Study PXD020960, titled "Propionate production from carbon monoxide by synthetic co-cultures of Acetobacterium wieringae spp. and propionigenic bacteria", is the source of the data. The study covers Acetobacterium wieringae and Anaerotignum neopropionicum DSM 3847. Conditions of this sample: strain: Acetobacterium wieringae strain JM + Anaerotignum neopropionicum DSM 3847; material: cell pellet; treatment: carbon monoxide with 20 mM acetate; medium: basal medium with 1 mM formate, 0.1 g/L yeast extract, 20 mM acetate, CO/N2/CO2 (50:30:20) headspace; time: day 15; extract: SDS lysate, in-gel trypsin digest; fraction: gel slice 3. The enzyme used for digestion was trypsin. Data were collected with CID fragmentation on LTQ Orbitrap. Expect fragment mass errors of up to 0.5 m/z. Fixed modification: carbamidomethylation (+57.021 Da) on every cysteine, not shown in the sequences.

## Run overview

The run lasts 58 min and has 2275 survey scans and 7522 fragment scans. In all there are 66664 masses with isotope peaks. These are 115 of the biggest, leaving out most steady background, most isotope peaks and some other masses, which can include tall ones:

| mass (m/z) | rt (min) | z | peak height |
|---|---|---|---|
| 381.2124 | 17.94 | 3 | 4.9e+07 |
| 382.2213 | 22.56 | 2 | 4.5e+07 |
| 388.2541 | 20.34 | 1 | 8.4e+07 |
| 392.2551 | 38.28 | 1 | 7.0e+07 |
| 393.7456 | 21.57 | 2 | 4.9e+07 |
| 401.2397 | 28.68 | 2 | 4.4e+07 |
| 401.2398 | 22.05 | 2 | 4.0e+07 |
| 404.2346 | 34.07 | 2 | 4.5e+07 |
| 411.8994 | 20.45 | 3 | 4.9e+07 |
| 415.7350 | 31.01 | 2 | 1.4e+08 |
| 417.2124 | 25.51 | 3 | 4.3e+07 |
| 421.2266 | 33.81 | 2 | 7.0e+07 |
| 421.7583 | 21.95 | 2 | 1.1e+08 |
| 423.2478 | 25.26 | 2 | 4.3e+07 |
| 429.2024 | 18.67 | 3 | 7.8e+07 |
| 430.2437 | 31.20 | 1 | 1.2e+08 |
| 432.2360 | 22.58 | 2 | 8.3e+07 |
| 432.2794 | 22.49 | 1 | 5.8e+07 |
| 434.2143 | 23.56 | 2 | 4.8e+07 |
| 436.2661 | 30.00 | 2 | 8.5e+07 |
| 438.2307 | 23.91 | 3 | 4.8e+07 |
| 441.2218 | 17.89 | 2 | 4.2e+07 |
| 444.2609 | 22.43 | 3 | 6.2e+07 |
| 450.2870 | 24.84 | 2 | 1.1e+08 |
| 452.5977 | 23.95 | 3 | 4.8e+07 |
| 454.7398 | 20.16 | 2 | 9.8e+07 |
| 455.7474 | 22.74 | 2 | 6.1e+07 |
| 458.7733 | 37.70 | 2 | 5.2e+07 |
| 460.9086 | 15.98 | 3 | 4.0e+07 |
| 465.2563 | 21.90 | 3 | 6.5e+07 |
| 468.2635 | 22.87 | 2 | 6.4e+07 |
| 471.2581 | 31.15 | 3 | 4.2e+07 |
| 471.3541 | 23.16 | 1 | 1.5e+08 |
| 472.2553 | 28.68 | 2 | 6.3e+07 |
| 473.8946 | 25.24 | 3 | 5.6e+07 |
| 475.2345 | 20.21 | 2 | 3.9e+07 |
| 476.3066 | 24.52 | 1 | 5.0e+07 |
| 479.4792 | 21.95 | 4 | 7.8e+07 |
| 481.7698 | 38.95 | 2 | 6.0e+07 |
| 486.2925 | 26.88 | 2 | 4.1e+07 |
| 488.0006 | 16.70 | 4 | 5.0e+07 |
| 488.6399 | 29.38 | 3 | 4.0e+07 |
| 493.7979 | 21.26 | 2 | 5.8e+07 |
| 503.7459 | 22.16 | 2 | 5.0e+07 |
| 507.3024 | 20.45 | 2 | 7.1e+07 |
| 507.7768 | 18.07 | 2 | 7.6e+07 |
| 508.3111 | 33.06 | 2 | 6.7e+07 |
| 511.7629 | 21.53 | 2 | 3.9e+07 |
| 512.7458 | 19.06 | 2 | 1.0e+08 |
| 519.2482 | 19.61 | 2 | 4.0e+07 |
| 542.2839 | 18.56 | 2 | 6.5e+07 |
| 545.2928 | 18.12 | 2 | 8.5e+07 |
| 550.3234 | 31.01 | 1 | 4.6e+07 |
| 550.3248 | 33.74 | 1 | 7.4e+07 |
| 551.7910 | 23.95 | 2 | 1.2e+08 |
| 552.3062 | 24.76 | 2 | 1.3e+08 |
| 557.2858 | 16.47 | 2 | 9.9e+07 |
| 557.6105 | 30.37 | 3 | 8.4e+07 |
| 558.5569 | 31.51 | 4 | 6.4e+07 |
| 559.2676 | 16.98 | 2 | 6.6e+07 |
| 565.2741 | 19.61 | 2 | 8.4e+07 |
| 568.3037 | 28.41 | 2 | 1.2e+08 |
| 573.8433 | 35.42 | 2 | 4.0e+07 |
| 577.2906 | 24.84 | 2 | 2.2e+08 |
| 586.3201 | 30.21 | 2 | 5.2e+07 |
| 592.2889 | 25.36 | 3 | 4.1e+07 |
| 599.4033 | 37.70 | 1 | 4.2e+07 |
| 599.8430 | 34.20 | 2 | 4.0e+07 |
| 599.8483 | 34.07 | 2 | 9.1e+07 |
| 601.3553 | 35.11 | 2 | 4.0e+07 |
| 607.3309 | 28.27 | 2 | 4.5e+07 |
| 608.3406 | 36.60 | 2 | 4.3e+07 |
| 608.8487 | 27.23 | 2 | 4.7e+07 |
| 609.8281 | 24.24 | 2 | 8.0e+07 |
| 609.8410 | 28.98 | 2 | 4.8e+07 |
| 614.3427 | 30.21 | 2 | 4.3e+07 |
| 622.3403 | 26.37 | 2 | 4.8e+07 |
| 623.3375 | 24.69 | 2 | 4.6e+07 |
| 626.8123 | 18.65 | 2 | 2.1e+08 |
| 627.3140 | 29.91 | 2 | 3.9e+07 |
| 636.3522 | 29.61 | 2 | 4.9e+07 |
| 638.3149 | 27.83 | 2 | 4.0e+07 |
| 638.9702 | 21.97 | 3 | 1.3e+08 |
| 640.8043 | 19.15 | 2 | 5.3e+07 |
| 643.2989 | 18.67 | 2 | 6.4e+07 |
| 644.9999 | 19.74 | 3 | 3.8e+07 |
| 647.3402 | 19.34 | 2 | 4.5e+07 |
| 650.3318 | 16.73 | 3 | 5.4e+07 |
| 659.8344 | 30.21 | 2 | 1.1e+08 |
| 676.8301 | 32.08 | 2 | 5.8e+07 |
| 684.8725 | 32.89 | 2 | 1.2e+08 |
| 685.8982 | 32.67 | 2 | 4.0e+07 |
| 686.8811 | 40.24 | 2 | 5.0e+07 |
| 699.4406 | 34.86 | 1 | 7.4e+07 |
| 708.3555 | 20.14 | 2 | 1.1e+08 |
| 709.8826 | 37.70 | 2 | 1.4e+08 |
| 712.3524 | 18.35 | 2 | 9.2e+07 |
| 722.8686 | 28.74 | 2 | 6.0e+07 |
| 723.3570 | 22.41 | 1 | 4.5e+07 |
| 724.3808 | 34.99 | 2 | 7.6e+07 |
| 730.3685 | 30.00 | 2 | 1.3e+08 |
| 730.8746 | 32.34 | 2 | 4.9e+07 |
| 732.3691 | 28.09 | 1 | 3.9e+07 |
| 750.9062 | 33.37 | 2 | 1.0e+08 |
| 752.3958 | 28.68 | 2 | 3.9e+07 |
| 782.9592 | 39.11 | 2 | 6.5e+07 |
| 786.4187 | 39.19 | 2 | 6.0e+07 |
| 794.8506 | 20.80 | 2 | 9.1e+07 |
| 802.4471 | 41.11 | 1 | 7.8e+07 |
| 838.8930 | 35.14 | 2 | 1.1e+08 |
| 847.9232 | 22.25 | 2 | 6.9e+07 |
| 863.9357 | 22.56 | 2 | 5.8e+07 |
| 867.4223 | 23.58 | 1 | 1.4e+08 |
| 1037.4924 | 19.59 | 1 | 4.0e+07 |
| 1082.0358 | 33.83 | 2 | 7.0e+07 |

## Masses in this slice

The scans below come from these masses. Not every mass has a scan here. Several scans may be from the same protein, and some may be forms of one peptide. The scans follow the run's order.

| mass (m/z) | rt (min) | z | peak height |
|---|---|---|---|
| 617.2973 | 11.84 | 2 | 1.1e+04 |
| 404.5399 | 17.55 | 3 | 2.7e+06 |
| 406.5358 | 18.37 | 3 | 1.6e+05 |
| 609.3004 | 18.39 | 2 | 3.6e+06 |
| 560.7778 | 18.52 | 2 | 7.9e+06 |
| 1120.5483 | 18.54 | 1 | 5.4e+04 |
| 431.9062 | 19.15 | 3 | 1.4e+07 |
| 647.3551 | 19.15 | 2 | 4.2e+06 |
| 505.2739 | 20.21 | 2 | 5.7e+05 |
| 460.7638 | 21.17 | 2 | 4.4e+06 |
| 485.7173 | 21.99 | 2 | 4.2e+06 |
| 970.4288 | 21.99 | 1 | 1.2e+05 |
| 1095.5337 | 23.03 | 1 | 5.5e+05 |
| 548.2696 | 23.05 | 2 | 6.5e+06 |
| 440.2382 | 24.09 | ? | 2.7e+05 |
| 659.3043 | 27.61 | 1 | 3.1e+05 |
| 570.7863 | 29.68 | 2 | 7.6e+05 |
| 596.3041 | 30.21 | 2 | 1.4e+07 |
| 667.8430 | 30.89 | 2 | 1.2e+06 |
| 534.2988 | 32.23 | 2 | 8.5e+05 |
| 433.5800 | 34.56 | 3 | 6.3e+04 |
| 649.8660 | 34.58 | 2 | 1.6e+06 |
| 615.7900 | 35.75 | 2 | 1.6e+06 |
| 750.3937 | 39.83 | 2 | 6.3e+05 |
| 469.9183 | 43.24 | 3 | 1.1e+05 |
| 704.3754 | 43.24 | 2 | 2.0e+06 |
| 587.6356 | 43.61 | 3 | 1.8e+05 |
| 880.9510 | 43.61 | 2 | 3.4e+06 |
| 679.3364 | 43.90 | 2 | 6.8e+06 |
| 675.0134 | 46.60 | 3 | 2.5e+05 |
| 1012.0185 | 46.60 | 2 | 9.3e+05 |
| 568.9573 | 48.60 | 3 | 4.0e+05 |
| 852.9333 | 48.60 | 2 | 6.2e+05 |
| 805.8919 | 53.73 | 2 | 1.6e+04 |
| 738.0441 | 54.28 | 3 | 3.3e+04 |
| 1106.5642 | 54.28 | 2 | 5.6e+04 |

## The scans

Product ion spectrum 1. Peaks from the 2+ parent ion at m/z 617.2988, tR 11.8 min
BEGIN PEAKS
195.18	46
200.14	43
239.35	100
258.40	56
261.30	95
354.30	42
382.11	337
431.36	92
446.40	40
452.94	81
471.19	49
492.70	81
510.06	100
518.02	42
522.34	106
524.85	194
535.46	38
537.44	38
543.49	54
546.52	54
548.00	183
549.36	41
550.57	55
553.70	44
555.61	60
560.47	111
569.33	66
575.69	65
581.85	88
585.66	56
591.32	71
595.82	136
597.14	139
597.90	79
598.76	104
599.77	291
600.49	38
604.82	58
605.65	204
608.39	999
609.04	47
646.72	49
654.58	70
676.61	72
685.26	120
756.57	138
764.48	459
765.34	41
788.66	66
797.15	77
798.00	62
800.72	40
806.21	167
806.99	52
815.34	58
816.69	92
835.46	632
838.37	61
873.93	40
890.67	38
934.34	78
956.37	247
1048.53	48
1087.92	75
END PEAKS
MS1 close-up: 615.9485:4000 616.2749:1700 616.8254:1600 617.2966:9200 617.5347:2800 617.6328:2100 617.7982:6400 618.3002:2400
Interpretation: ANGGVAGM(ox)EAVNK
Match confidence: confident, 99%
Source protein: Phosphoserine aminotransferase (serC, A0A5D0WNC9, Acetobacterium wieringae)
Peak annotations:
y2+: 261.30
y4+: 431.36
y5+: 560.47
y6++: 354.30
y7+: 764.48
y8+: 835.46
y11+: 1048.53
y11++: 524.85
y12++: 581.85
precursor-H2O++: 608.39
y7+ isotope: 765.34

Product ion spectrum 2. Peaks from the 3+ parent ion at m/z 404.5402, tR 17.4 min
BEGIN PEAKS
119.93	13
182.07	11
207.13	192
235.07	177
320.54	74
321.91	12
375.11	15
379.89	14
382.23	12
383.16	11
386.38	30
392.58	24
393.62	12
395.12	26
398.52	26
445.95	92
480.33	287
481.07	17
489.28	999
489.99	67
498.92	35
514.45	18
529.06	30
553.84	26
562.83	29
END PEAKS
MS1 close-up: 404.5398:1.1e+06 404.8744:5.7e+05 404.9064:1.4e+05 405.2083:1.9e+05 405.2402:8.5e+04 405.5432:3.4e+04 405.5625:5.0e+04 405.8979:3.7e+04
Interpretation: SFSPTERYPK
Match confidence: possible, 60%
Source protein: Elongation factor P (efp, A0A5D0WIN5, Acetobacterium wieringae), if the peptide is right
Peak annotations:
y7++: 445.95
y8++: 489.28
y9++: 562.83
b2+: 235.07
y8-H2O++: 480.33
y9-H2O++: 553.84
a2+: 207.13
precursor-H2O+++: 398.52

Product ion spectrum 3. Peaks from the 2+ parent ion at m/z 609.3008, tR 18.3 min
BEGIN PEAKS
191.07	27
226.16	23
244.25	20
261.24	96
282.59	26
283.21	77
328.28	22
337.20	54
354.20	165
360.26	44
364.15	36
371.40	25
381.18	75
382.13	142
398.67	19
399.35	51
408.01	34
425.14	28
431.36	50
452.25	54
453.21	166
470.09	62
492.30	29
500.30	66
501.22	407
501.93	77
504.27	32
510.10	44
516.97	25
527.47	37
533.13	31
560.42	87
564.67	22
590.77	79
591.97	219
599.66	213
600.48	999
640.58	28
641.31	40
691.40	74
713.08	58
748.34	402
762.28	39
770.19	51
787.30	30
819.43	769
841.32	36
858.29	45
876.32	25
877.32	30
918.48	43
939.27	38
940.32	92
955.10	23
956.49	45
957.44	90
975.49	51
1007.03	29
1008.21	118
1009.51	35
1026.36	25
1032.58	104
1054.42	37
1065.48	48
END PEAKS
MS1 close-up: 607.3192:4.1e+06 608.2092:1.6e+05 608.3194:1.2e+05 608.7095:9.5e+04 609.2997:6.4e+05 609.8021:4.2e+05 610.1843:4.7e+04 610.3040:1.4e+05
Relative to scan 1, this peptide measures about 16.00 Da lighter. The peaks in common include that scan's y2+, y4+ and y5+. Shifted by that mass: scan 1's y7+ to 748.34, y8+ to 819.43, y11+ to 1032.58.
Interpretation: ANGGVAGMEAVNK
Match confidence: confident, 98%
Source protein: Phosphoserine aminotransferase (serC, A0A5D0WNC9, Acetobacterium wieringae)
Peak annotations:
y2+: 261.24
y3+: 360.26
y4+: 431.36
y5+: 560.42
y6+: 691.40
y7+: 748.34
y8+: 819.43
y9+: 918.48
y10+: 975.49
y11+: 1032.58
b5+: 399.35
b9+: 787.30
b11+: 957.44
y2-NH3+: 244.25
b3-NH3+: 226.16
b4-NH3+: 283.21
b5-H2O+: 381.18
b5-NH3+: 382.13
b6-H2O+: 452.25
b6-NH3+: 453.21
b8-NH3+: 641.31
b10-NH3+: 841.32
b11-NH3+: 940.32
b12-NH3+: 1054.42
precursor-H2O++: 600.48

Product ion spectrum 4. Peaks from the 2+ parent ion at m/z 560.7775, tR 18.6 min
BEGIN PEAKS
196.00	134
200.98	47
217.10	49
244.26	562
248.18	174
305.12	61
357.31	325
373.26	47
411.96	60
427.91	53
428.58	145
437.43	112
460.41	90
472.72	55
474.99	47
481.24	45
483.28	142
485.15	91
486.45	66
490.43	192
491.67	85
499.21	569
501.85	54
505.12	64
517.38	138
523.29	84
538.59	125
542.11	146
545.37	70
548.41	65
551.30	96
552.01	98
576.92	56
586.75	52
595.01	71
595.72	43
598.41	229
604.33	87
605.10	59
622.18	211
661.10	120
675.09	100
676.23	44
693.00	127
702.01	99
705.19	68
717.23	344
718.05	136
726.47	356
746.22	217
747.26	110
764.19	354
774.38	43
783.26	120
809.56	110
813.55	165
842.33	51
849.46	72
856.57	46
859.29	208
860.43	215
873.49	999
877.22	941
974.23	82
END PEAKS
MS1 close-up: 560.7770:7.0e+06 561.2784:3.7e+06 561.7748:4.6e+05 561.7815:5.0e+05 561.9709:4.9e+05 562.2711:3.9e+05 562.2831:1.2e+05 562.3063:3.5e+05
Interpretation: SCM(ox)QVAALPK
Match confidence: confident, 99%
Source protein: Putative reactive intermediate deaminase TdcF (tdcF, A0A1F2PGG1, Acetobacterium wieringae)
Peak annotations:
y2+: 244.26
y3+: 357.31
y5+: 499.21
y6+: 598.41
y7+: 726.47
y8+: 873.49
y8++: 437.43
y9++: 517.38
b2+: 248.18
b4+: 523.29
b5+: 622.18
b7+: 764.19
b8+: 877.22
y8-NH3+: 856.57
b4-H2O+: 505.12
b5-H2O+: 604.33
b7-H2O+: 746.22
b8-H2O+: 859.29
b8-NH3+: 860.43
a8+: 849.46
precursor-H2O++: 552.01

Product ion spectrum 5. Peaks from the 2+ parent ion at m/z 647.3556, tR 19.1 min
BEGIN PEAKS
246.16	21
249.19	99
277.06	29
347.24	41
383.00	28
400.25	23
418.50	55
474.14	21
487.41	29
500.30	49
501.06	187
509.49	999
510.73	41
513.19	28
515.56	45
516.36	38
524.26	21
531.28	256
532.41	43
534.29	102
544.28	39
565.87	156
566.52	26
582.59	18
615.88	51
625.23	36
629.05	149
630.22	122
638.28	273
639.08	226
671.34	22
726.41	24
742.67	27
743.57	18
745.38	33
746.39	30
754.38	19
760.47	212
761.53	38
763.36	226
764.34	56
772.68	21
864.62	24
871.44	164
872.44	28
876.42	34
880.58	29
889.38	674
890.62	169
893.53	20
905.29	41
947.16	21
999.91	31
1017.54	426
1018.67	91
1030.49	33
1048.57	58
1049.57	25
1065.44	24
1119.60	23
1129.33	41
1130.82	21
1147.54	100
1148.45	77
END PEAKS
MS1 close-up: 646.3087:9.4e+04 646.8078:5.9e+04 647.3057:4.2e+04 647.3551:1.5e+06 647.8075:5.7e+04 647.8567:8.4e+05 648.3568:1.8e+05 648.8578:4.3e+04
Interpretation: YLKENDIATVK
Match confidence: confident, 99%
Source protein: Elongation factor P (efp, A0A5D0WIN5, Acetobacterium wieringae)
Peak annotations:
y2+: 246.16
y3+: 347.24
y5+: 531.28
y7+: 760.47
y8+: 889.38
y9+: 1017.54
y9++: 509.49
y10++: 565.87
b2+: 277.06
b4+: 534.29
b6+: 763.36
b7+: 876.42
b9+: 1048.57
b10+: 1147.54
y4-H2O+: 400.25
y8-H2O+: 871.44
b6-H2O+: 745.38
b9-H2O+: 1030.49
a2+: 249.19
a10+: 1119.60
precursor-H2O++: 638.28
y5+ isotope: 532.41
y7+ isotope: 761.53
b6+ isotope: 764.34
y9+ isotope: 1018.67
b9+ isotope: 1049.57
b10+ isotope: 1148.45

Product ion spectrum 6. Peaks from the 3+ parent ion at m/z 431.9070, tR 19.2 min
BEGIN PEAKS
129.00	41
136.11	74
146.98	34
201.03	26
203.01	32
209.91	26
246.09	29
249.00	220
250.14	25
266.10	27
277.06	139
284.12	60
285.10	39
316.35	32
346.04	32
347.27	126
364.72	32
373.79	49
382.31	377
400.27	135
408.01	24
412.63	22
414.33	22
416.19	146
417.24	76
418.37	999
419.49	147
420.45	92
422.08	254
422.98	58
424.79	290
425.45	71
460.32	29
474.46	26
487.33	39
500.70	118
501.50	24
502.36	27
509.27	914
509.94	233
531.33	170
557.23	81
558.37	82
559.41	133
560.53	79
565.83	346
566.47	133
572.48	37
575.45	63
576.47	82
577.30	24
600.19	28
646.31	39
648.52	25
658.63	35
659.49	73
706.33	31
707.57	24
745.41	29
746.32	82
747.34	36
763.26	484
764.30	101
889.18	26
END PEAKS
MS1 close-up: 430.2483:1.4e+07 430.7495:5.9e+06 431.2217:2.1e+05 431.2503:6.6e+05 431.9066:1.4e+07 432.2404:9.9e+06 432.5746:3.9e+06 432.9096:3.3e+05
Same neutral mass as scan 5, in a different charge state and at about the same time. Recurring here: that scan's b2+, b6+, y2+, y3+, y5+, y9++ and y10++.
Interpretation: YLKENDIATVK
Match confidence: confident, 99%
Source protein: Elongation factor P (efp, A0A5D0WIN5, Acetobacterium wieringae)
Peak annotations:
y1+: 146.98
y2+: 246.09
y3+: 347.27
y4+: 418.37
y5+: 531.33
y6+: 646.31
y9++: 509.27
y10++: 565.83
b2+: 277.06
b5+: 648.52
b6+: 763.26
b6++: 382.31
b8++: 474.46
y4-H2O+: 400.27
b6-NH3+: 746.32
a2+: 249.00
y4+ isotope: 419.49
b6-NH3+ isotope: 747.34
b6+ isotope: 764.30

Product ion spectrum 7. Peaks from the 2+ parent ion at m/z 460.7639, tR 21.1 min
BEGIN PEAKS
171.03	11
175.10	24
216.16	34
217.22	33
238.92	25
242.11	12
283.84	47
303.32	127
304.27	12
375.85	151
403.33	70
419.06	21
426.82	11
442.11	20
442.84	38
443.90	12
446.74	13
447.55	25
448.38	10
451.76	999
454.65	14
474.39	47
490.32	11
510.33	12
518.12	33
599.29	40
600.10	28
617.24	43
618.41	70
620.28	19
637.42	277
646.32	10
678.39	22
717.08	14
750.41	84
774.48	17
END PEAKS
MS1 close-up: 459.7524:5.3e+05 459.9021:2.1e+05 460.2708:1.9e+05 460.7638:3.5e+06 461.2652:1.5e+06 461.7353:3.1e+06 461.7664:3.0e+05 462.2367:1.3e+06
Interpretation: GLLYAGAQK
Match confidence: possible, 50%
Competing matches: GLIYAGAQK - possible, 50%
Source protein: Phosphoserine aminotransferase (serC, A0A5D0WNC9, Acetobacterium wieringae)
Peak annotations under the best match:
y4+: 403.33
y5+: 474.39
y6+: 637.42
y7+: 750.41
y7++: 375.85
b4+: 447.55
a7+: 618.41
precursor-H2O++: 451.76
b4+ isotope: 448.38

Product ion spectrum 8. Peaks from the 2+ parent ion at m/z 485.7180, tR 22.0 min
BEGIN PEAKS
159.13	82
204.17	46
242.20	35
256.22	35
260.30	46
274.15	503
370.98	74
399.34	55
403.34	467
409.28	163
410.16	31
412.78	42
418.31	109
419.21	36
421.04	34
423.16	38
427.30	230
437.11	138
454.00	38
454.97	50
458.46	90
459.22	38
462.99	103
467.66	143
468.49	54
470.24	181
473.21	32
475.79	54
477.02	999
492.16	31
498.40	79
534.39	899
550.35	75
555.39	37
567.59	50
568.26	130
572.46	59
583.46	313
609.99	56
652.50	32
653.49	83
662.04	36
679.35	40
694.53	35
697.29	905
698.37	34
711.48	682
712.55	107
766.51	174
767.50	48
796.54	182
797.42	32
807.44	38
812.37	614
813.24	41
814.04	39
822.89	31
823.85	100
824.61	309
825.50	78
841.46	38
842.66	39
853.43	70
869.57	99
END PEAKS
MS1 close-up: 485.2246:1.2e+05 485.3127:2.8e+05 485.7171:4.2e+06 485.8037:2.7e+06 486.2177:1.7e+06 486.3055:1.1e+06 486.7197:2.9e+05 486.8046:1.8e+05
Interpretation: TGDYMERV
Match confidence: confident, 99%
Source protein: Elongation factor P (efp, A0A5D0WIN5, Acetobacterium wieringae)
Peak annotations:
y3+: 403.34
y4+: 534.39
y6+: 812.37
y7+: 869.57
b2+: 159.13
b4+: 437.11
b5+: 568.26
b7+: 853.43
b7++: 427.30
b5-H2O+: 550.35
a4+: 409.28
b3+ or y2+: 274.15
y5+ or b6+: 697.29
precursor-H2O++: 477.02
y6+ isotope: 813.24

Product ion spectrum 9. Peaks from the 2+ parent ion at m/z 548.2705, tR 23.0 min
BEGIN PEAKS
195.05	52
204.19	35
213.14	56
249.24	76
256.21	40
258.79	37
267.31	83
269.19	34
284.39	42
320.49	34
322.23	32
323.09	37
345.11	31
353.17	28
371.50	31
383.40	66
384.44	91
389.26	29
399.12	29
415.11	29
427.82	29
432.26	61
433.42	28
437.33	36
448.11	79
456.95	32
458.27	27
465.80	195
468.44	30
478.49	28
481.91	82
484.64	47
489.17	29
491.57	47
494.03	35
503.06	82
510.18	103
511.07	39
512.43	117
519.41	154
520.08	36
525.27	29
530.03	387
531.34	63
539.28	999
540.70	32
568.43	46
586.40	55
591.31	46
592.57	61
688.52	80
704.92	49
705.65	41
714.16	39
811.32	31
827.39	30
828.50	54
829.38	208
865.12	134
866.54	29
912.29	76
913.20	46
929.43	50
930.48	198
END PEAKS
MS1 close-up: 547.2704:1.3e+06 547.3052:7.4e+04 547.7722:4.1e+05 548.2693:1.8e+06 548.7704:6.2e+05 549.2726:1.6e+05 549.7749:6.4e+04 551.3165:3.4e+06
Interpretation: VIASSQDQTF
Match confidence: confident, 99%
Source protein: Phosphoserine aminotransferase (serC, A0A5D0WNC9, Acetobacterium wieringae)
Peak annotations:
y2+: 267.31
y4+: 510.18
b2+: 213.14
b5+: 458.27
b6+: 586.40
b8+: 829.38
b9+: 930.48
b4-H2O+: 353.17
b8-H2O+: 811.32
a3+: 256.21
precursor-H2O++: 539.28
y4+ isotope: 511.07

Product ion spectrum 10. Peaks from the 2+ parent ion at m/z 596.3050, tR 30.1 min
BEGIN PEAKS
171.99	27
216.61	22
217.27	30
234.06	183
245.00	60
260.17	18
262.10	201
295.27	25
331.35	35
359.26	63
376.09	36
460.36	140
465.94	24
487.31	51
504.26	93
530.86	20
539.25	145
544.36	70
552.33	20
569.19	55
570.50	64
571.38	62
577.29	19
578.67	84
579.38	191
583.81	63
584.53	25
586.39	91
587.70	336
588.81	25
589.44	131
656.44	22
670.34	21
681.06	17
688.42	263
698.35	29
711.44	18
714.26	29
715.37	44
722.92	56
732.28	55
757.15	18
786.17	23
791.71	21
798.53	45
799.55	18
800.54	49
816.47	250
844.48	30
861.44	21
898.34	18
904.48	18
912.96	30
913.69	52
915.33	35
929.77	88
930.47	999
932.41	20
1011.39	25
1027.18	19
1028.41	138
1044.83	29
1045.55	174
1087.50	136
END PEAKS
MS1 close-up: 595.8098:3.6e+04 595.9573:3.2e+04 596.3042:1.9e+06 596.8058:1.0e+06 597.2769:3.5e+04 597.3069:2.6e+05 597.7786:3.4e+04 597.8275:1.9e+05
Interpretation: NFNQVEEALK
Match confidence: confident, 99%
Source protein: Elongation factor P (efp, A0A5D0WIN5, Acetobacterium wieringae)
Peak annotations:
y2+: 260.17
y3+: 331.35
y4+: 460.36
y5+: 589.44
y5++: 295.27
y6+: 688.42
y7+: 816.47
y8+: 930.47
y8++: 465.94
y9++: 539.25
b2+: 262.10
b3+: 376.09
b4+: 504.26
b6+: 732.28
b7+: 861.44
b8+: 932.41
b9+: 1045.55
y6-H2O+: 670.34
y7-H2O+: 798.53
b3-NH3+: 359.26
b4-NH3+: 487.31
b5-NH3+: 586.39
b6-H2O+: 714.26
b6-NH3+: 715.37
b7-NH3+: 844.48
b8-NH3+: 915.33
b9-NH3+: 1028.41
a2+: 234.06
precursor-H2O++: 587.70

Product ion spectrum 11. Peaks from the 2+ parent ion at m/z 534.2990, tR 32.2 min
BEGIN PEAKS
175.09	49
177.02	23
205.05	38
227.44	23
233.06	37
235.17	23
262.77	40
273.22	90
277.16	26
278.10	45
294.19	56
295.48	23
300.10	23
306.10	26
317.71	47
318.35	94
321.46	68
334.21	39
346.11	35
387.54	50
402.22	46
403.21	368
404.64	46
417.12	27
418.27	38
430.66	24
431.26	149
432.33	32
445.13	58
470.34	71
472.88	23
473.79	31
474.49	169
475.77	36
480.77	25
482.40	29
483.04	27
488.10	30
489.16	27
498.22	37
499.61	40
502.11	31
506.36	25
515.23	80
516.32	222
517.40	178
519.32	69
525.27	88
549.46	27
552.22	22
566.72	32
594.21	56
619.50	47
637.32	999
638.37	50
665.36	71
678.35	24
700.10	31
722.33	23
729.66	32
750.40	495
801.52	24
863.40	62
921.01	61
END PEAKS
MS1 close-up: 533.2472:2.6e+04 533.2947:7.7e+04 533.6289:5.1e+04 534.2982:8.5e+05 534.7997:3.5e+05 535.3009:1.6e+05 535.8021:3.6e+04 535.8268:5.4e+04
Interpretation: FGLLYAGAQK
Match confidence: possible, 50%
Competing matches: FGLIYAGAQK - possible, 50%
Source protein: Phosphoserine aminotransferase (serC, A0A5D0WNC9, Acetobacterium wieringae)
Peak annotations under the best match:
y3+: 346.11
y4+: 403.21
y5+: 474.49
y6+: 637.32
y7+: 750.40
y8+: 863.40
b2+: 205.05
b3+: 318.35
b4+: 431.26
b5+: 594.21
b6+: 665.36
b7+: 722.33
b3-H2O+: 300.10
a2+: 177.02
precursor-H2O++: 525.27
y6+ isotope: 638.37

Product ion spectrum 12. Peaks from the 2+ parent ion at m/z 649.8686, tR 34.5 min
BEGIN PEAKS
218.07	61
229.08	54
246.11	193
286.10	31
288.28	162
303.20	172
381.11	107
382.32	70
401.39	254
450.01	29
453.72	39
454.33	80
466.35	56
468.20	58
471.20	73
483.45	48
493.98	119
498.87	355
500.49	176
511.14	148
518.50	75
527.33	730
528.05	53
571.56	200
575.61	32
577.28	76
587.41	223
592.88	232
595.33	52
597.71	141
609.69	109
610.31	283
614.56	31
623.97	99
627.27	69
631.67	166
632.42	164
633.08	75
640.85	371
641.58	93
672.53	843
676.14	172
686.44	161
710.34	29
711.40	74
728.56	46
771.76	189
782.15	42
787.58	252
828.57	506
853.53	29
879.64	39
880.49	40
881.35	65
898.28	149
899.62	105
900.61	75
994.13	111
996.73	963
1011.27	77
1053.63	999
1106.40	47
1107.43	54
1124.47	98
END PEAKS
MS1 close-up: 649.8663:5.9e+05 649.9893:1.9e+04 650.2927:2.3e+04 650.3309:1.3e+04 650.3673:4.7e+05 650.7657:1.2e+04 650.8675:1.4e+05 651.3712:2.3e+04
Interpretation: NMGPAGVTAVIIR
Match confidence: confident, 99%
Source protein: Phosphoserine aminotransferase (serC, A0A5D0WNC9, Acetobacterium wieringae)
Peak annotations:
y2+: 288.28
y3+: 401.39
y4+: 500.49
y5+: 571.56
y6+: 672.53
y8+: 828.57
y9+: 899.62
y10+: 996.73
y10++: 498.87
y11+: 1053.63
y11++: 527.33
y12++: 592.88
b2+: 246.11
b3+: 303.20
b5+: 471.20
b7+: 627.27
b8+: 728.56
y4-NH3+: 483.45
b2-NH3+: 229.08
b3-NH3+: 286.10
b5-NH3+: 454.33
b7-NH3+: 610.31
b8-H2O+: 710.34
b8-NH3+: 711.40
b10-H2O+: 880.49
precursor-H2O++: 640.85
y9+ isotope: 900.61

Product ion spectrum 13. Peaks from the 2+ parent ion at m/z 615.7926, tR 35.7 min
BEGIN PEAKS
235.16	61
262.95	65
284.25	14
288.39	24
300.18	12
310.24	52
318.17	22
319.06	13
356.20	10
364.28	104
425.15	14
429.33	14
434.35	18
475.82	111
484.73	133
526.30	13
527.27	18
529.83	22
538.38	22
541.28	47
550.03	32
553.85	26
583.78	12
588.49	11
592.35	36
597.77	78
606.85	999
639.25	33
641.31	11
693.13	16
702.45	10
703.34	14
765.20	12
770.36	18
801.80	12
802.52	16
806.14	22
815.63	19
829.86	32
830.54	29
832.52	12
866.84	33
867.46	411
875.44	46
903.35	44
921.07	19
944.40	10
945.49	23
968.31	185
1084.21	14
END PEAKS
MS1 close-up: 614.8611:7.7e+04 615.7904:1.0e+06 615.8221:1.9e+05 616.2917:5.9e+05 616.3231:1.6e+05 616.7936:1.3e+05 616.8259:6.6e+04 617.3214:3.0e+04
Interpretation: DFTPTMLDYK
Match confidence: confident, 98%
Source protein: Phosphoserine aminotransferase (serC, A0A5D0WNC9, Acetobacterium wieringae)
Peak annotations:
y2+: 310.24
y4+: 538.38
y7+: 867.46
y8+: 968.31
y8++: 484.73
b2+: 262.95
b3+: 364.28
y8-H2O++: 475.82
b8-H2O+: 903.35
a2+: 235.16
precursor-H2O++: 606.85

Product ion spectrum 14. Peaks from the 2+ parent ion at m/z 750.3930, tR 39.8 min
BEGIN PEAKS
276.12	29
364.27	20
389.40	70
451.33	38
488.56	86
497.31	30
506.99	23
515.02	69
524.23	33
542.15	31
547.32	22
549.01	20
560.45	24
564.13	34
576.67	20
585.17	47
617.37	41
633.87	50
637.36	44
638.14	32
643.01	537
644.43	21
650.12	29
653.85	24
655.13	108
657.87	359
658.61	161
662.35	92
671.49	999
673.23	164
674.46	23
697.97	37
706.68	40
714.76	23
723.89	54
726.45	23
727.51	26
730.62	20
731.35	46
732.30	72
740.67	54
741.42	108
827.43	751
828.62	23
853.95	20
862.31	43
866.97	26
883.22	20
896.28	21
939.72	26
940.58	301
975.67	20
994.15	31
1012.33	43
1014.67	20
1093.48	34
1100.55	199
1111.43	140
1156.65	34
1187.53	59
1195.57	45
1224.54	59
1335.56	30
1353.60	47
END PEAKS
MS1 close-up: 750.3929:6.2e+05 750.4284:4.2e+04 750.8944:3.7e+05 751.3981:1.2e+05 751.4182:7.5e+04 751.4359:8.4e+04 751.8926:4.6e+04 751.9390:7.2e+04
Interpretation: SAGPSCLPLEVLEK
Match confidence: confident, 99%
Source protein: Phosphoserine aminotransferase (serC, A0A5D0WNC9, Acetobacterium wieringae)
Peak annotations:
y2+: 276.12
y5+: 617.37
y7+: 827.43
y8+: 940.58
y9+: 1100.55
y10+: 1187.53
y11++: 643.01
y12++: 671.49
b7+: 673.23
b10+: 1012.33
b11+: 1111.43
b12+: 1224.54
b13+: 1353.60
y12-H2O++: 662.35
b6-H2O+: 542.15
b7-H2O+: 655.13
b11-H2O+: 1093.48
b13-H2O+: 1335.56
precursor-H2O++: 741.42
y7+ isotope: 828.62

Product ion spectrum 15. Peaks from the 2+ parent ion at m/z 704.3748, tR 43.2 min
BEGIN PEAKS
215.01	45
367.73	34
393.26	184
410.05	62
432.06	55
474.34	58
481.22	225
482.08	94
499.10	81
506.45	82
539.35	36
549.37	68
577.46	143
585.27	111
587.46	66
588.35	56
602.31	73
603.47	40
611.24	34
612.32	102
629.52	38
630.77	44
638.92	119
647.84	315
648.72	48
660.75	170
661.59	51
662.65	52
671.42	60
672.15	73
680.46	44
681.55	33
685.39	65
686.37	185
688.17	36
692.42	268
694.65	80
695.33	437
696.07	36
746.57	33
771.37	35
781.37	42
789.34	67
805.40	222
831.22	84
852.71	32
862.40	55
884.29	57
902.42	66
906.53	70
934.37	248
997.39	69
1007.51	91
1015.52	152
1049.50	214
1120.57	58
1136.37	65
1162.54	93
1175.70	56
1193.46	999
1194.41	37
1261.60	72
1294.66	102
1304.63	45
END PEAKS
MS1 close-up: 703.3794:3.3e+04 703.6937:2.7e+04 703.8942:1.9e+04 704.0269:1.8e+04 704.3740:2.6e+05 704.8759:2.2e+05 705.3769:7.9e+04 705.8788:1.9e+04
Interpretation: ITGSDELDALFVK
Match confidence: confident, 99%
Source protein: Phosphoserine aminotransferase (serC, A0A5D0WNC9, Acetobacterium wieringae)
Peak annotations:
y3+: 393.26
y4+: 506.45
y5+: 577.46
y6+: 692.42
y7+: 805.40
y8+: 934.37
y9+: 1049.50
y11+: 1193.46
y12+: 1294.66
y12++: 647.84
b2+: 215.01
b5+: 474.34
b8+: 831.22
b9+: 902.42
b10+: 1015.52
b11+: 1162.54
b12+: 1261.60
y11-H2O+: 1175.70
y12-H2O++: 638.92
b6-H2O+: 585.27
b9-H2O+: 884.29
b10-H2O+: 997.39
precursor-H2O++: 695.33
y11+ isotope: 1194.41

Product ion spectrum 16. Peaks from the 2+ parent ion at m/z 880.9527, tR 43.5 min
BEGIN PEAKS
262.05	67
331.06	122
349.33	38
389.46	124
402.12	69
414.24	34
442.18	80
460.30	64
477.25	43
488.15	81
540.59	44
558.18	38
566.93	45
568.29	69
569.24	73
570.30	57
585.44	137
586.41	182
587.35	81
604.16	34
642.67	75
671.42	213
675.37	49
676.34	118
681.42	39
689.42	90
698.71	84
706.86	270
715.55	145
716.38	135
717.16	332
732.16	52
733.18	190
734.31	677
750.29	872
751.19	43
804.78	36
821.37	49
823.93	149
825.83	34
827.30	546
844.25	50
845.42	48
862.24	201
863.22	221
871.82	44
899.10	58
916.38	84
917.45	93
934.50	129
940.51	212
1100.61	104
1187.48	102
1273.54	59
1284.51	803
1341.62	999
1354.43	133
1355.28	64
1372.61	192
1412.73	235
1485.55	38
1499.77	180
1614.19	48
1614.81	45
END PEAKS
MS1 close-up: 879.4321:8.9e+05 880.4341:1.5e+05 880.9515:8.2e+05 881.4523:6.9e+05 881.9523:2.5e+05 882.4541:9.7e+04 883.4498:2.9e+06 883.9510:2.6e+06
Compared with scan 14, this peptide measures about 261.12 Da heavier. The peaks in common include that scan's y7+, y8+, y9+, y10+ and y12++. Moved by the same mass: scan 14's b7+ to 934.50 (b9+ here), b10+ to 1273.54 (b12+ here), b11+ to 1372.61 (b13+ here), b12+ to 1485.55 (b14+ here), b13+ to 1614.81 (b15+ here).
Interpretation: NFSAGPSCLPLEVLEK
Match confidence: confident, 99%
Source protein: Phosphoserine aminotransferase (serC, A0A5D0WNC9, Acetobacterium wieringae)
Peak annotations:
y4+: 488.15
y7+: 827.30
y8+: 940.51
y9+: 1100.61
y10+: 1187.48
y11+: 1284.51
y12+: 1341.62
y12++: 671.42
y13+: 1412.73
y13++: 706.86
y14+: 1499.77
y14++: 750.29
y15++: 823.93
b2+: 262.05
b5+: 477.25
b8+: 821.37
b9+: 934.50
b12+: 1273.54
b13+: 1372.61
b14+: 1485.55
b15+: 1614.81
y10-H2O++: 585.44
b3-H2O+: 331.06
b4-H2O+: 402.12
b9-H2O+: 916.38
precursor-H2O++: 871.82

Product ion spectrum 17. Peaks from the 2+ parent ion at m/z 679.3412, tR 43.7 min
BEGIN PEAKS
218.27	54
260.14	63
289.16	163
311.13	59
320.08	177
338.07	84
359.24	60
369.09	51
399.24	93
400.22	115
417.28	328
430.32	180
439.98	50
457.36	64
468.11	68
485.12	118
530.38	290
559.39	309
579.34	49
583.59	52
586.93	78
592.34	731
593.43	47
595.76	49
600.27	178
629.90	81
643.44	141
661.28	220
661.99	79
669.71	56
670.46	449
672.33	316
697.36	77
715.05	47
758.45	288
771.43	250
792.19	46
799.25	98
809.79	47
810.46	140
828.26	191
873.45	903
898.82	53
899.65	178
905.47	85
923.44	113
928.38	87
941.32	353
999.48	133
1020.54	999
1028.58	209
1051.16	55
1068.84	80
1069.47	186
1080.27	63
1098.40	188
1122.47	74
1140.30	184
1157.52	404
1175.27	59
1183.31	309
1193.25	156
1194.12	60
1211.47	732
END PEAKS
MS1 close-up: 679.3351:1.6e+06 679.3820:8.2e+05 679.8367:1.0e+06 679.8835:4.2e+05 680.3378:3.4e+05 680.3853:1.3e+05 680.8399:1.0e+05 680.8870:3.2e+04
Interpretation: SSYFDDILQAAK
Match confidence: confident, 99%
Source protein: Phosphoserine aminotransferase (serC, A0A5D0WNC9, Acetobacterium wieringae)
Peak annotations:
y2+: 218.27
y3+: 289.16
y4+: 417.28
y5+: 530.38
y6+: 643.44
y7+: 758.45
y8+: 873.45
y9+: 1020.54
y10+: 1183.31
y10++: 592.34
b3+: 338.07
b4+: 485.12
b5+: 600.27
b6+: 715.05
b7+: 828.26
b8+: 941.32
b9+: 1069.47
b10+: 1140.30
b11+: 1211.47
y4-H2O+: 399.24
y4-NH3+: 400.22
b3-H2O+: 320.08
b4-NH3+: 468.11
b6-H2O+: 697.36
b7-H2O+: 810.46
b8-H2O+: 923.44
b10-H2O+: 1122.47
a4+: 457.36
precursor-H2O++: 670.46

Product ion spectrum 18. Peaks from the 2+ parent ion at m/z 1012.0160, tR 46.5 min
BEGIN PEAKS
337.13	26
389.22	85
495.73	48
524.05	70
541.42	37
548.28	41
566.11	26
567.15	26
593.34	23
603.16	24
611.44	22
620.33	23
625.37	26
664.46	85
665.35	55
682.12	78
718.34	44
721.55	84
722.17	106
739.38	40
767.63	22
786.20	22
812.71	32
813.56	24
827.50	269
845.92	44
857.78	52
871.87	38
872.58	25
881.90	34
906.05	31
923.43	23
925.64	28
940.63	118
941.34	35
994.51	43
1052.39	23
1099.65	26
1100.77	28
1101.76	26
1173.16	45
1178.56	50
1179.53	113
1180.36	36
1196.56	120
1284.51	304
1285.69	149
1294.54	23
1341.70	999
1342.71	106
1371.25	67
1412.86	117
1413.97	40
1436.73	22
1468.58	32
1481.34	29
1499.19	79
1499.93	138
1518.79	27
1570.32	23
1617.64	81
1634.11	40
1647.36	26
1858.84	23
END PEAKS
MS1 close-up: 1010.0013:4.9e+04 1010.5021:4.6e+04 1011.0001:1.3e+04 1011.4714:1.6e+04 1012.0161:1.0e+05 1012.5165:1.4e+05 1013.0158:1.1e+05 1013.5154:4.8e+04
Compared with scan 16, the neutral mass is about 262.13 Da heavier. The peaks in common include that scan's y7+, y8+, y9+, y11+, y12+, y13+ and y14+. Shifted by that mass: scan 16's b5+ to 739.38 (b7+ here), b9+ to 1196.56 (b11+ here).
Interpretation: VYNFSAGPSCLPLEVLEK
Match confidence: probable, 90%
Source protein: Phosphoserine aminotransferase (serC, A0A5D0WNC9, Acetobacterium wieringae)
Peak annotations:
y3+: 389.22
y7+: 827.50
y8+: 940.63
y9+: 1100.77
y11+: 1284.51
y12+: 1341.70
y13+: 1412.86
y14+: 1499.93
b5+: 611.44
b7+: 739.38
b9+: 923.43
b11+: 1196.56
b5-H2O+: 593.34
b6-H2O+: 664.46
b7-H2O+: 721.55
b7-NH3+: 722.17
b11-H2O+: 1178.56
b11-NH3+: 1179.53
b14-NH3+: 1518.79
b15-NH3+: 1617.64
b17-H2O+: 1858.84
b11-NH3+ isotope: 1180.36
y11+ isotope: 1285.69
y12+ isotope: 1342.71
y13+ isotope: 1413.97

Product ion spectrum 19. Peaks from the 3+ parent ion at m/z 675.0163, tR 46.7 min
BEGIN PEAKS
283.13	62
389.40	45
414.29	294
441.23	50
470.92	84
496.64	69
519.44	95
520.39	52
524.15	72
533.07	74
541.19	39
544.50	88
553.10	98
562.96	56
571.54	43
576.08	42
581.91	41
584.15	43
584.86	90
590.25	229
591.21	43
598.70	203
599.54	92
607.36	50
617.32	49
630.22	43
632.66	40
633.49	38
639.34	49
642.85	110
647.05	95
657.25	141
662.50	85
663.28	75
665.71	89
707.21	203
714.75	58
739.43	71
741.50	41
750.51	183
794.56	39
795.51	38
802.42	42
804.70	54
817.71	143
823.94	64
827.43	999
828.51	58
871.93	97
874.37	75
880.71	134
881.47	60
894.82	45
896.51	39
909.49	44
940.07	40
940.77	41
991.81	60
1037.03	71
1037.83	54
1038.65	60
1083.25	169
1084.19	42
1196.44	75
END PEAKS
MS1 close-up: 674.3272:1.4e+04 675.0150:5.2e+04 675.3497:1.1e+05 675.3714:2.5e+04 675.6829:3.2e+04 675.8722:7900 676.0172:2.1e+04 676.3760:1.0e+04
The same neutral mass as scan 18, in a different charge state and at about the same time. Shared peaks include that scan's b7+, b11+ and y7+.
Interpretation: VYNFSAGPSCLPLEVLEK
Match confidence: confident, 99%
Source protein: Phosphoserine aminotransferase (serC, A0A5D0WNC9, Acetobacterium wieringae)
Peak annotations:
y5+: 617.32
y7+: 827.43
y7++: 414.29
y8++: 470.92
y11++: 642.85
y13++: 707.21
y14++: 750.51
y15++: 823.94
y16++: 880.71
b4+: 524.15
b7+: 739.43
b10+: 1083.25
b11+: 1196.44
b11++: 598.70
b12++: 647.05
b15++: 817.71
b16++: 874.37
y12-H2O++: 662.50
y16-H2O++: 871.93
y7+ isotope: 828.51
b10+ isotope: 1084.19

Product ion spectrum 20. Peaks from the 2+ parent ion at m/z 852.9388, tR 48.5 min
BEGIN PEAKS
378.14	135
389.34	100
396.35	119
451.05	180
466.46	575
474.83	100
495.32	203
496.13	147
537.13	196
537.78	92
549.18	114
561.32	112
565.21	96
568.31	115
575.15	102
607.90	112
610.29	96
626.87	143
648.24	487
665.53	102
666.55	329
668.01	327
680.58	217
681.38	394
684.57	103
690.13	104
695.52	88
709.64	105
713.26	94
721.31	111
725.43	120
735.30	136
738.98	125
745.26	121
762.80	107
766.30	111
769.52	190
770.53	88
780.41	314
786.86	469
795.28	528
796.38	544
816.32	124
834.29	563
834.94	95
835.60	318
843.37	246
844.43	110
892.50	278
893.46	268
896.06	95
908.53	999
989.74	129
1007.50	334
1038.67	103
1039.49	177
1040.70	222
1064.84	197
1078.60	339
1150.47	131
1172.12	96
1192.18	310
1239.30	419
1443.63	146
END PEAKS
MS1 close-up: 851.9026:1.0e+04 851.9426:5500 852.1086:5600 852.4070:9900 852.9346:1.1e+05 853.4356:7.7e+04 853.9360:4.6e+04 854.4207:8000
Interpretation: GLDNLNAVLEEAGFSR
Match confidence: probable, 90%
Source protein: Putative reactive intermediate deaminase TdcF (tdcF, A0A1F2PGG1, Acetobacterium wieringae)
Peak annotations:
y4+: 466.46
y5+: 537.13
y6+: 666.55
y7+: 795.28
y8+: 908.53
y9+: 1007.50
y10+: 1078.60
b10+: 1039.49
b14+: 1443.63
b5-H2O+: 495.32
b6-NH3+: 610.29
b7-NH3+: 681.38
b8-NH3+: 780.41
b9-H2O+: 892.50
b11-H2O+: 1150.47

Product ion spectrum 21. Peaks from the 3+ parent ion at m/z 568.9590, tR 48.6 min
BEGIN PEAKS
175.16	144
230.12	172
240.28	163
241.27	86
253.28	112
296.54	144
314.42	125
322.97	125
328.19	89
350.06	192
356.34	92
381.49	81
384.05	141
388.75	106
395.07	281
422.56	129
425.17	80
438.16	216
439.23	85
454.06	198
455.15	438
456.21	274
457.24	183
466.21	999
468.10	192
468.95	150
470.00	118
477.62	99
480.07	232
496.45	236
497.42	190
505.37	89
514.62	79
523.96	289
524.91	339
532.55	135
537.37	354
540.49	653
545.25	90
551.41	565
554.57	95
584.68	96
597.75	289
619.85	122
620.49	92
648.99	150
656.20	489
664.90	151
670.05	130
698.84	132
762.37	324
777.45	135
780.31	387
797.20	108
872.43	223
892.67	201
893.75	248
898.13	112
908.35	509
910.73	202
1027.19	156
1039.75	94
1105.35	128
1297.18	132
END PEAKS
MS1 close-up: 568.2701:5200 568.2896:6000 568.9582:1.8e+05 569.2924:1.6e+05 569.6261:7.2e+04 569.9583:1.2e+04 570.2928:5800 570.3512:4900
Same neutral mass as scan 20, in a different charge state and at about the same time. Recurring here: that scan's b10+, y4+, y5+ and y8+.
Interpretation: GLDNLNAVLEEAGFSR
Match confidence: probable, 90%
Source protein: Putative reactive intermediate deaminase TdcF (tdcF, A0A1F2PGG1, Acetobacterium wieringae)
Peak annotations:
y1+: 175.16
y4+: 466.21
y5+: 537.37
y8+: 908.35
y8++: 455.15
b10+: 1039.75
b11++: 584.68
b12++: 620.49
b13++: 648.99
y7-H2O+: 777.45

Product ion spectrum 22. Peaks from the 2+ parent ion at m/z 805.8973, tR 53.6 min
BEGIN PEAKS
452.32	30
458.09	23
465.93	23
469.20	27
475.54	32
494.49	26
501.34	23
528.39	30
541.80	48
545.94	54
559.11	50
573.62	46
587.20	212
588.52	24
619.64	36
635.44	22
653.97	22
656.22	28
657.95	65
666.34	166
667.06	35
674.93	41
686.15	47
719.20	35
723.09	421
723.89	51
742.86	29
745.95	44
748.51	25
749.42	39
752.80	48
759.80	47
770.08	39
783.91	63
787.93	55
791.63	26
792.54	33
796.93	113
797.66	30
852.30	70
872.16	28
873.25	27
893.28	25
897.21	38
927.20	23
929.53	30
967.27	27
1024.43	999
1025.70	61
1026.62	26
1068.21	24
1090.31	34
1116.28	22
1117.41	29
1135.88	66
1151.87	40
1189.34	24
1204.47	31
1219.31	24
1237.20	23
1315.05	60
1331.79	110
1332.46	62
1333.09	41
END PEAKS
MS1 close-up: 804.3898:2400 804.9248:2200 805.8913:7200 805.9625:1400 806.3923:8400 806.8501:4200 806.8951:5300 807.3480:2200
Interpretation: ELMNVPENYEILF
Match confidence: probable, 90%
Source protein: Phosphoserine aminotransferase (serC, A0A5D0WNC9, Acetobacterium wieringae)
Peak annotations:
y8+: 1024.43
b5+: 587.20
b9+: 1090.31
b11+: 1332.46
b6-H2O+ or y5-H2O+: 666.34
precursor-H2O++: 796.93

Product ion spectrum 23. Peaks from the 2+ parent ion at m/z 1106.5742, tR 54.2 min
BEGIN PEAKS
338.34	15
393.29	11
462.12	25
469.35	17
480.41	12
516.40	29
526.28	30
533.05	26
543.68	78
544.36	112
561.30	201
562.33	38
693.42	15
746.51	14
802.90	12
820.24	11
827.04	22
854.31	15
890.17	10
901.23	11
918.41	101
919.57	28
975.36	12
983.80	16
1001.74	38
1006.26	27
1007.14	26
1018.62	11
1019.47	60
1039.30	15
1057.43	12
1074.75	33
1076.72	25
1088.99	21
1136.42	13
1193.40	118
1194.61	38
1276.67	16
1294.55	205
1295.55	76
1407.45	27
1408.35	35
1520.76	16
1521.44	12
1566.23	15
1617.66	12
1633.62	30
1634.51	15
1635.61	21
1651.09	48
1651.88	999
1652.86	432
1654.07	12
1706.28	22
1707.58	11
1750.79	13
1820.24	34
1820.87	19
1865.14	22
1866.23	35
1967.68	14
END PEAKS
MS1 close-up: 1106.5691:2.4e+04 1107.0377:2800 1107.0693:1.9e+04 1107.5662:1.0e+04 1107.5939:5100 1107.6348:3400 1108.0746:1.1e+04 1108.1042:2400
Relative to scan 15, this peptide measures about 804.40 Da heavier. The peaks in common include that scan's y11+ and y12+. Shifted by that mass: that scan's b2+ to 1019.47 (b9+ here), b8+ to 1635.61 (b15+ here).
Interpretation: SLM(ox)NVPFITGSDELDALFVK
Match confidence: probable, 90%
Source protein: Phosphoserine aminotransferase (serC, A0A5D0WNC9, Acetobacterium wieringae)
Peak annotations:
y11+: 1193.40
y12+: 1294.55
y15+: 1651.88
y17+: 1865.14
b4+: 462.12
b5+: 561.30
b8+: 918.41
b9+: 1019.47
b10+: 1076.72
b13+: 1407.45
b15+: 1635.61
y15-H2O+: 1633.62
b5-NH3+: 544.36
a5+: 533.05
b5+ isotope: 562.33
b8+ isotope: 919.57
y12+ isotope: 1295.55
y15-H2O+ isotope: 1634.51
y15+ isotope: 1652.86

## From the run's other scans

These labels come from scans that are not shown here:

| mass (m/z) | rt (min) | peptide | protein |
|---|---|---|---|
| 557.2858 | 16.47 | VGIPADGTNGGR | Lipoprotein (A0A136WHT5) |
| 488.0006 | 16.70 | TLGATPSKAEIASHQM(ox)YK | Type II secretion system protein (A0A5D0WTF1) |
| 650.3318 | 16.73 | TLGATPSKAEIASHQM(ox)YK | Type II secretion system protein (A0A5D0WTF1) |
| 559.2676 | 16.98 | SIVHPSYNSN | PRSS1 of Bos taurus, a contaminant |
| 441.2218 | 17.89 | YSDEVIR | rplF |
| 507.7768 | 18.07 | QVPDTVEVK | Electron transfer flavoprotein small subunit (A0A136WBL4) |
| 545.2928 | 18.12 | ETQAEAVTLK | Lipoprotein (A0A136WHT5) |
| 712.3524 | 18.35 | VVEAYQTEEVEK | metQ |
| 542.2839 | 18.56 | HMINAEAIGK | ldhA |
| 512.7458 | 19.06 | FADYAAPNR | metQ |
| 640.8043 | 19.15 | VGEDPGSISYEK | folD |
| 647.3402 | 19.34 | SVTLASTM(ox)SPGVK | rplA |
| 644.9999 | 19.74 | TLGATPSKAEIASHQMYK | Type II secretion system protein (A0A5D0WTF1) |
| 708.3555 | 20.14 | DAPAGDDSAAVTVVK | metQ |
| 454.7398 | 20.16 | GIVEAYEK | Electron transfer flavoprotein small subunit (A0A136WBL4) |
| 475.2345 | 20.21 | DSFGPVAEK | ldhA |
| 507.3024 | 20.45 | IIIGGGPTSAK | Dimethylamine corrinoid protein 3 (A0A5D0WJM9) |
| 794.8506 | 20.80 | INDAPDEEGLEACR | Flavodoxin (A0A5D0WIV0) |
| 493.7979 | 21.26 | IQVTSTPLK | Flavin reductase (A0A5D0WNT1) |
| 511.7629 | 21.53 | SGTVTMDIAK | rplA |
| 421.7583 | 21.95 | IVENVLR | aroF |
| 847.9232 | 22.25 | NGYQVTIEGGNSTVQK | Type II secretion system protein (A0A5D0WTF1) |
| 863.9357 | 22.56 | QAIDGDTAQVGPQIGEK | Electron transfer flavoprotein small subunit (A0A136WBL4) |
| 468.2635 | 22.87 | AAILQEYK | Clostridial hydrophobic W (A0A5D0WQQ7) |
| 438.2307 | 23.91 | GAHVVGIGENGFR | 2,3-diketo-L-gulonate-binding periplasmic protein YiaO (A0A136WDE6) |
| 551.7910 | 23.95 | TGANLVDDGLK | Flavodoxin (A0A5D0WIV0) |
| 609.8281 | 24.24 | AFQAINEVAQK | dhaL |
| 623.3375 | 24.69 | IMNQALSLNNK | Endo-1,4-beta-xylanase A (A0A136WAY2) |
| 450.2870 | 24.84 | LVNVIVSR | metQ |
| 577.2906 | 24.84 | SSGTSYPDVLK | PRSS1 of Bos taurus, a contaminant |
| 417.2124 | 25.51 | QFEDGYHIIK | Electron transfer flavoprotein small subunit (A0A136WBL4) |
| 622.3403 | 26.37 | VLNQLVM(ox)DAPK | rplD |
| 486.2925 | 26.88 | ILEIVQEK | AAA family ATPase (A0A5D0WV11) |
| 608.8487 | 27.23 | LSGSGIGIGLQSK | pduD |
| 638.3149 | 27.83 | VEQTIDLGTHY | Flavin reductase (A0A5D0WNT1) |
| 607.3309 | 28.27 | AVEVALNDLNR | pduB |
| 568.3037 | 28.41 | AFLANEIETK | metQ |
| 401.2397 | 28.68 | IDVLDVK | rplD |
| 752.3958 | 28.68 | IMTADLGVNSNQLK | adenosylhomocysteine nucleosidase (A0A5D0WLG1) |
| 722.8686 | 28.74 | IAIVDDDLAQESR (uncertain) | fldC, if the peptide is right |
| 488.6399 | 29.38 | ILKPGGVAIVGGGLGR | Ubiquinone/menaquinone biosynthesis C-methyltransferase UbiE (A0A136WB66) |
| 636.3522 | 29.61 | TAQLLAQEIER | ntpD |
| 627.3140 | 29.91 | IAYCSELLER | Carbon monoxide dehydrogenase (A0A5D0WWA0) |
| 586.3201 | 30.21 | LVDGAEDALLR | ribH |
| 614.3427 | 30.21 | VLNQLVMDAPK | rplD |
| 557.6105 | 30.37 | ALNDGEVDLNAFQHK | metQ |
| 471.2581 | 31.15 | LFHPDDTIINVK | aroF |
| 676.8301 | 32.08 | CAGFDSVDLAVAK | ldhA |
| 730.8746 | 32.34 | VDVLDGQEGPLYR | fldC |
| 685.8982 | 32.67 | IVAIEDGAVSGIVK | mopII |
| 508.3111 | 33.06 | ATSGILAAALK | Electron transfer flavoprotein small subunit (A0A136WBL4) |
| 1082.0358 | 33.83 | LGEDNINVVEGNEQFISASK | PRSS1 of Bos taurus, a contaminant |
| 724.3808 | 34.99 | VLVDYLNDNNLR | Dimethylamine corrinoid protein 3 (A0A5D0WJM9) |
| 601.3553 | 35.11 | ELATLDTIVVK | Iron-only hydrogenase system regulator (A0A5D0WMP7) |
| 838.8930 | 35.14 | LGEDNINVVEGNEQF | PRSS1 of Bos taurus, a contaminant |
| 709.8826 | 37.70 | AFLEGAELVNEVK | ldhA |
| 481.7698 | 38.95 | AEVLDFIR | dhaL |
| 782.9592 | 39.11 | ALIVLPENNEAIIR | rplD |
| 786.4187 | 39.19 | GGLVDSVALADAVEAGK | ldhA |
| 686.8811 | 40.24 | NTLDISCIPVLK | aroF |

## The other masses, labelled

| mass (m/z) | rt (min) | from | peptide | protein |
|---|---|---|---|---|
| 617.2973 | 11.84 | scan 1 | ANGGVAGM(ox)EAVNK | serC |
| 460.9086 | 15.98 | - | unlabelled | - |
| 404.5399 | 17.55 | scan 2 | SFSPTERYPK (uncertain) | efp, if the peptide is right |
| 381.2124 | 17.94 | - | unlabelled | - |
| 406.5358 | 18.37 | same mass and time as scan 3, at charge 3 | ANGGVAGMEAVNK | serC |
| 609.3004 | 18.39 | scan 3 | ANGGVAGMEAVNK | serC |
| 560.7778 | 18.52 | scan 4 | SCM(ox)QVAALPK | tdcF |
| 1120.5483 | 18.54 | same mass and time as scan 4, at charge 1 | SCM(ox)QVAALPK | tdcF |
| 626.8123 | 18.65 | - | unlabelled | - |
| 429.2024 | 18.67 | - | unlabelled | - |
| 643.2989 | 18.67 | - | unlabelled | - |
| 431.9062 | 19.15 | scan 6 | YLKENDIATVK | efp |
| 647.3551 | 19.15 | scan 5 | YLKENDIATVK | efp |
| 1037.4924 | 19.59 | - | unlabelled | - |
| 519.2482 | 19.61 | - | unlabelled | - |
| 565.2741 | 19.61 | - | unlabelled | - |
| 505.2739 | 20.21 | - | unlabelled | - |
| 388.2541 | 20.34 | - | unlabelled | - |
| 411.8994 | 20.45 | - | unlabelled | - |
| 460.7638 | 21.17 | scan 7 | GLLYAGAQK (I or L uncertain) | serC |
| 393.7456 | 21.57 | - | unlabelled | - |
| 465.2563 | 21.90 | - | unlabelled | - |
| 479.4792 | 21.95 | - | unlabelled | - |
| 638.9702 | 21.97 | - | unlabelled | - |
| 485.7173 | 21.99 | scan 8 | TGDYMERV | efp |
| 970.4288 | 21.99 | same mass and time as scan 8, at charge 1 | TGDYMERV | efp |
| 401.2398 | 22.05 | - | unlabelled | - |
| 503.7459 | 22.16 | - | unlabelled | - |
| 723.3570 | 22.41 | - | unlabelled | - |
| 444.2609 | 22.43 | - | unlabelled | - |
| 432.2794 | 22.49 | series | likely an ethoxylated polymer, one of a series with steps of C2H4O | - |
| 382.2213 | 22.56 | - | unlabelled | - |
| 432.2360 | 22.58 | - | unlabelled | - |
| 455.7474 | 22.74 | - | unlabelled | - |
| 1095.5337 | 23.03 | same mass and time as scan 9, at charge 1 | VIASSQDQTF | serC |
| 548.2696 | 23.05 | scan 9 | VIASSQDQTF | serC |
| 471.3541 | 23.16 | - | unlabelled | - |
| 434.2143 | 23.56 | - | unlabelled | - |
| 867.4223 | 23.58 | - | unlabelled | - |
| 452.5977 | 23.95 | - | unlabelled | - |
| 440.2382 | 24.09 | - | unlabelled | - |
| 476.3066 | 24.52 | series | likely an ethoxylated polymer, one of a series with steps of C2H4O | - |
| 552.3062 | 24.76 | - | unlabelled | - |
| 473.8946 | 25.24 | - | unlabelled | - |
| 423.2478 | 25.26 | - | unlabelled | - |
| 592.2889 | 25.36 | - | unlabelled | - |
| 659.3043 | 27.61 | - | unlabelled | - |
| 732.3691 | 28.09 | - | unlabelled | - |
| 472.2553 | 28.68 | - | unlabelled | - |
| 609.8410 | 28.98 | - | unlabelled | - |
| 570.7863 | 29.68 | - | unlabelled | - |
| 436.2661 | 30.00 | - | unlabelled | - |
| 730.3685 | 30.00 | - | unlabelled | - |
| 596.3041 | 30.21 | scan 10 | NFNQVEEALK | efp |
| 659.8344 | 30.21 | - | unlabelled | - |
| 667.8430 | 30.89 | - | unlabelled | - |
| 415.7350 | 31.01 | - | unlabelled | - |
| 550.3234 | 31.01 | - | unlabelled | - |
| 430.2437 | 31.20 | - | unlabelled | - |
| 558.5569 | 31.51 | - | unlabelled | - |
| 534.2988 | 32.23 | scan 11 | FGLLYAGAQK (I or L uncertain) | serC |
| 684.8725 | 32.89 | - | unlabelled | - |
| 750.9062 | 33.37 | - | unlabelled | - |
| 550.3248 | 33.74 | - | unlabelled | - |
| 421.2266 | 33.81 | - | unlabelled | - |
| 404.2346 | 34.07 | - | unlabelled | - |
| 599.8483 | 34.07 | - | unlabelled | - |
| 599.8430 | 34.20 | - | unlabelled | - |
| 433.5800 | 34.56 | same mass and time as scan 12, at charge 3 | NMGPAGVTAVIIR | serC |
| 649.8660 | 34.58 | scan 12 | NMGPAGVTAVIIR | serC |
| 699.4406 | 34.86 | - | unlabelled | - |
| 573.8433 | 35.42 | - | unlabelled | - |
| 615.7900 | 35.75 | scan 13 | DFTPTMLDYK | serC |
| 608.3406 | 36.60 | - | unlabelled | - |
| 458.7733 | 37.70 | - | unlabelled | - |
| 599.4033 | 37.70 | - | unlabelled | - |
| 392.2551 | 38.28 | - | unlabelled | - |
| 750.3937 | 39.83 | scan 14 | SAGPSCLPLEVLEK | serC |
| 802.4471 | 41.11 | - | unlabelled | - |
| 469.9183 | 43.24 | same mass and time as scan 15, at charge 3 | ITGSDELDALFVK | serC |
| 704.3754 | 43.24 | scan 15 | ITGSDELDALFVK | serC |
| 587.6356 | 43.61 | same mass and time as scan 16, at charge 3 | NFSAGPSCLPLEVLEK | serC |
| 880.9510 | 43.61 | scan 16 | NFSAGPSCLPLEVLEK | serC |
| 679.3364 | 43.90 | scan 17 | SSYFDDILQAAK | serC |
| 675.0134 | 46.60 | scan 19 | VYNFSAGPSCLPLEVLEK | serC |
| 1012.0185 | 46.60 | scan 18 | VYNFSAGPSCLPLEVLEK | serC |
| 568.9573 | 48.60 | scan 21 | GLDNLNAVLEEAGFSR | tdcF |
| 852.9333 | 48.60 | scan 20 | GLDNLNAVLEEAGFSR | tdcF |
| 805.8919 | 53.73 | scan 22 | ELMNVPENYEILF | serC |
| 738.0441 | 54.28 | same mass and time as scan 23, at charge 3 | SLM(ox)NVPFITGSDELDALFVK | serC |
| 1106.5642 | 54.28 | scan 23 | SLM(ox)NVPFITGSDELDALFVK | serC |

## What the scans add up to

- Scans 1, 3, 7, 9, 11, 12, 13, 14, 15, 16, 17, 18, 19, 22 and 23: 13 peptides of Phosphoserine aminotransferase (serC, A0A5D0WNC9, Acetobacterium wieringae). These scans cover residues 4-21, 43-54, 59-71, 118-127, 189-211, 220-229, 258-270 and 296-315 of its 362 residues.
- Scans 4, 20 and 21: 2 peptides of Putative reactive intermediate deaminase TdcF (tdcF, A0A1F2PGG1, Acetobacterium wieringae). These scans cover residues 54-69 and 106-115 of its 127 residues.
- Scans 5, 6, 8 and 10: 3 peptides of Elongation factor P (efp, A0A5D0WIN5, Acetobacterium wieringae). These scans cover residues 94-114 and 178-185 of its 185 residues. Scan 2 may belong here too.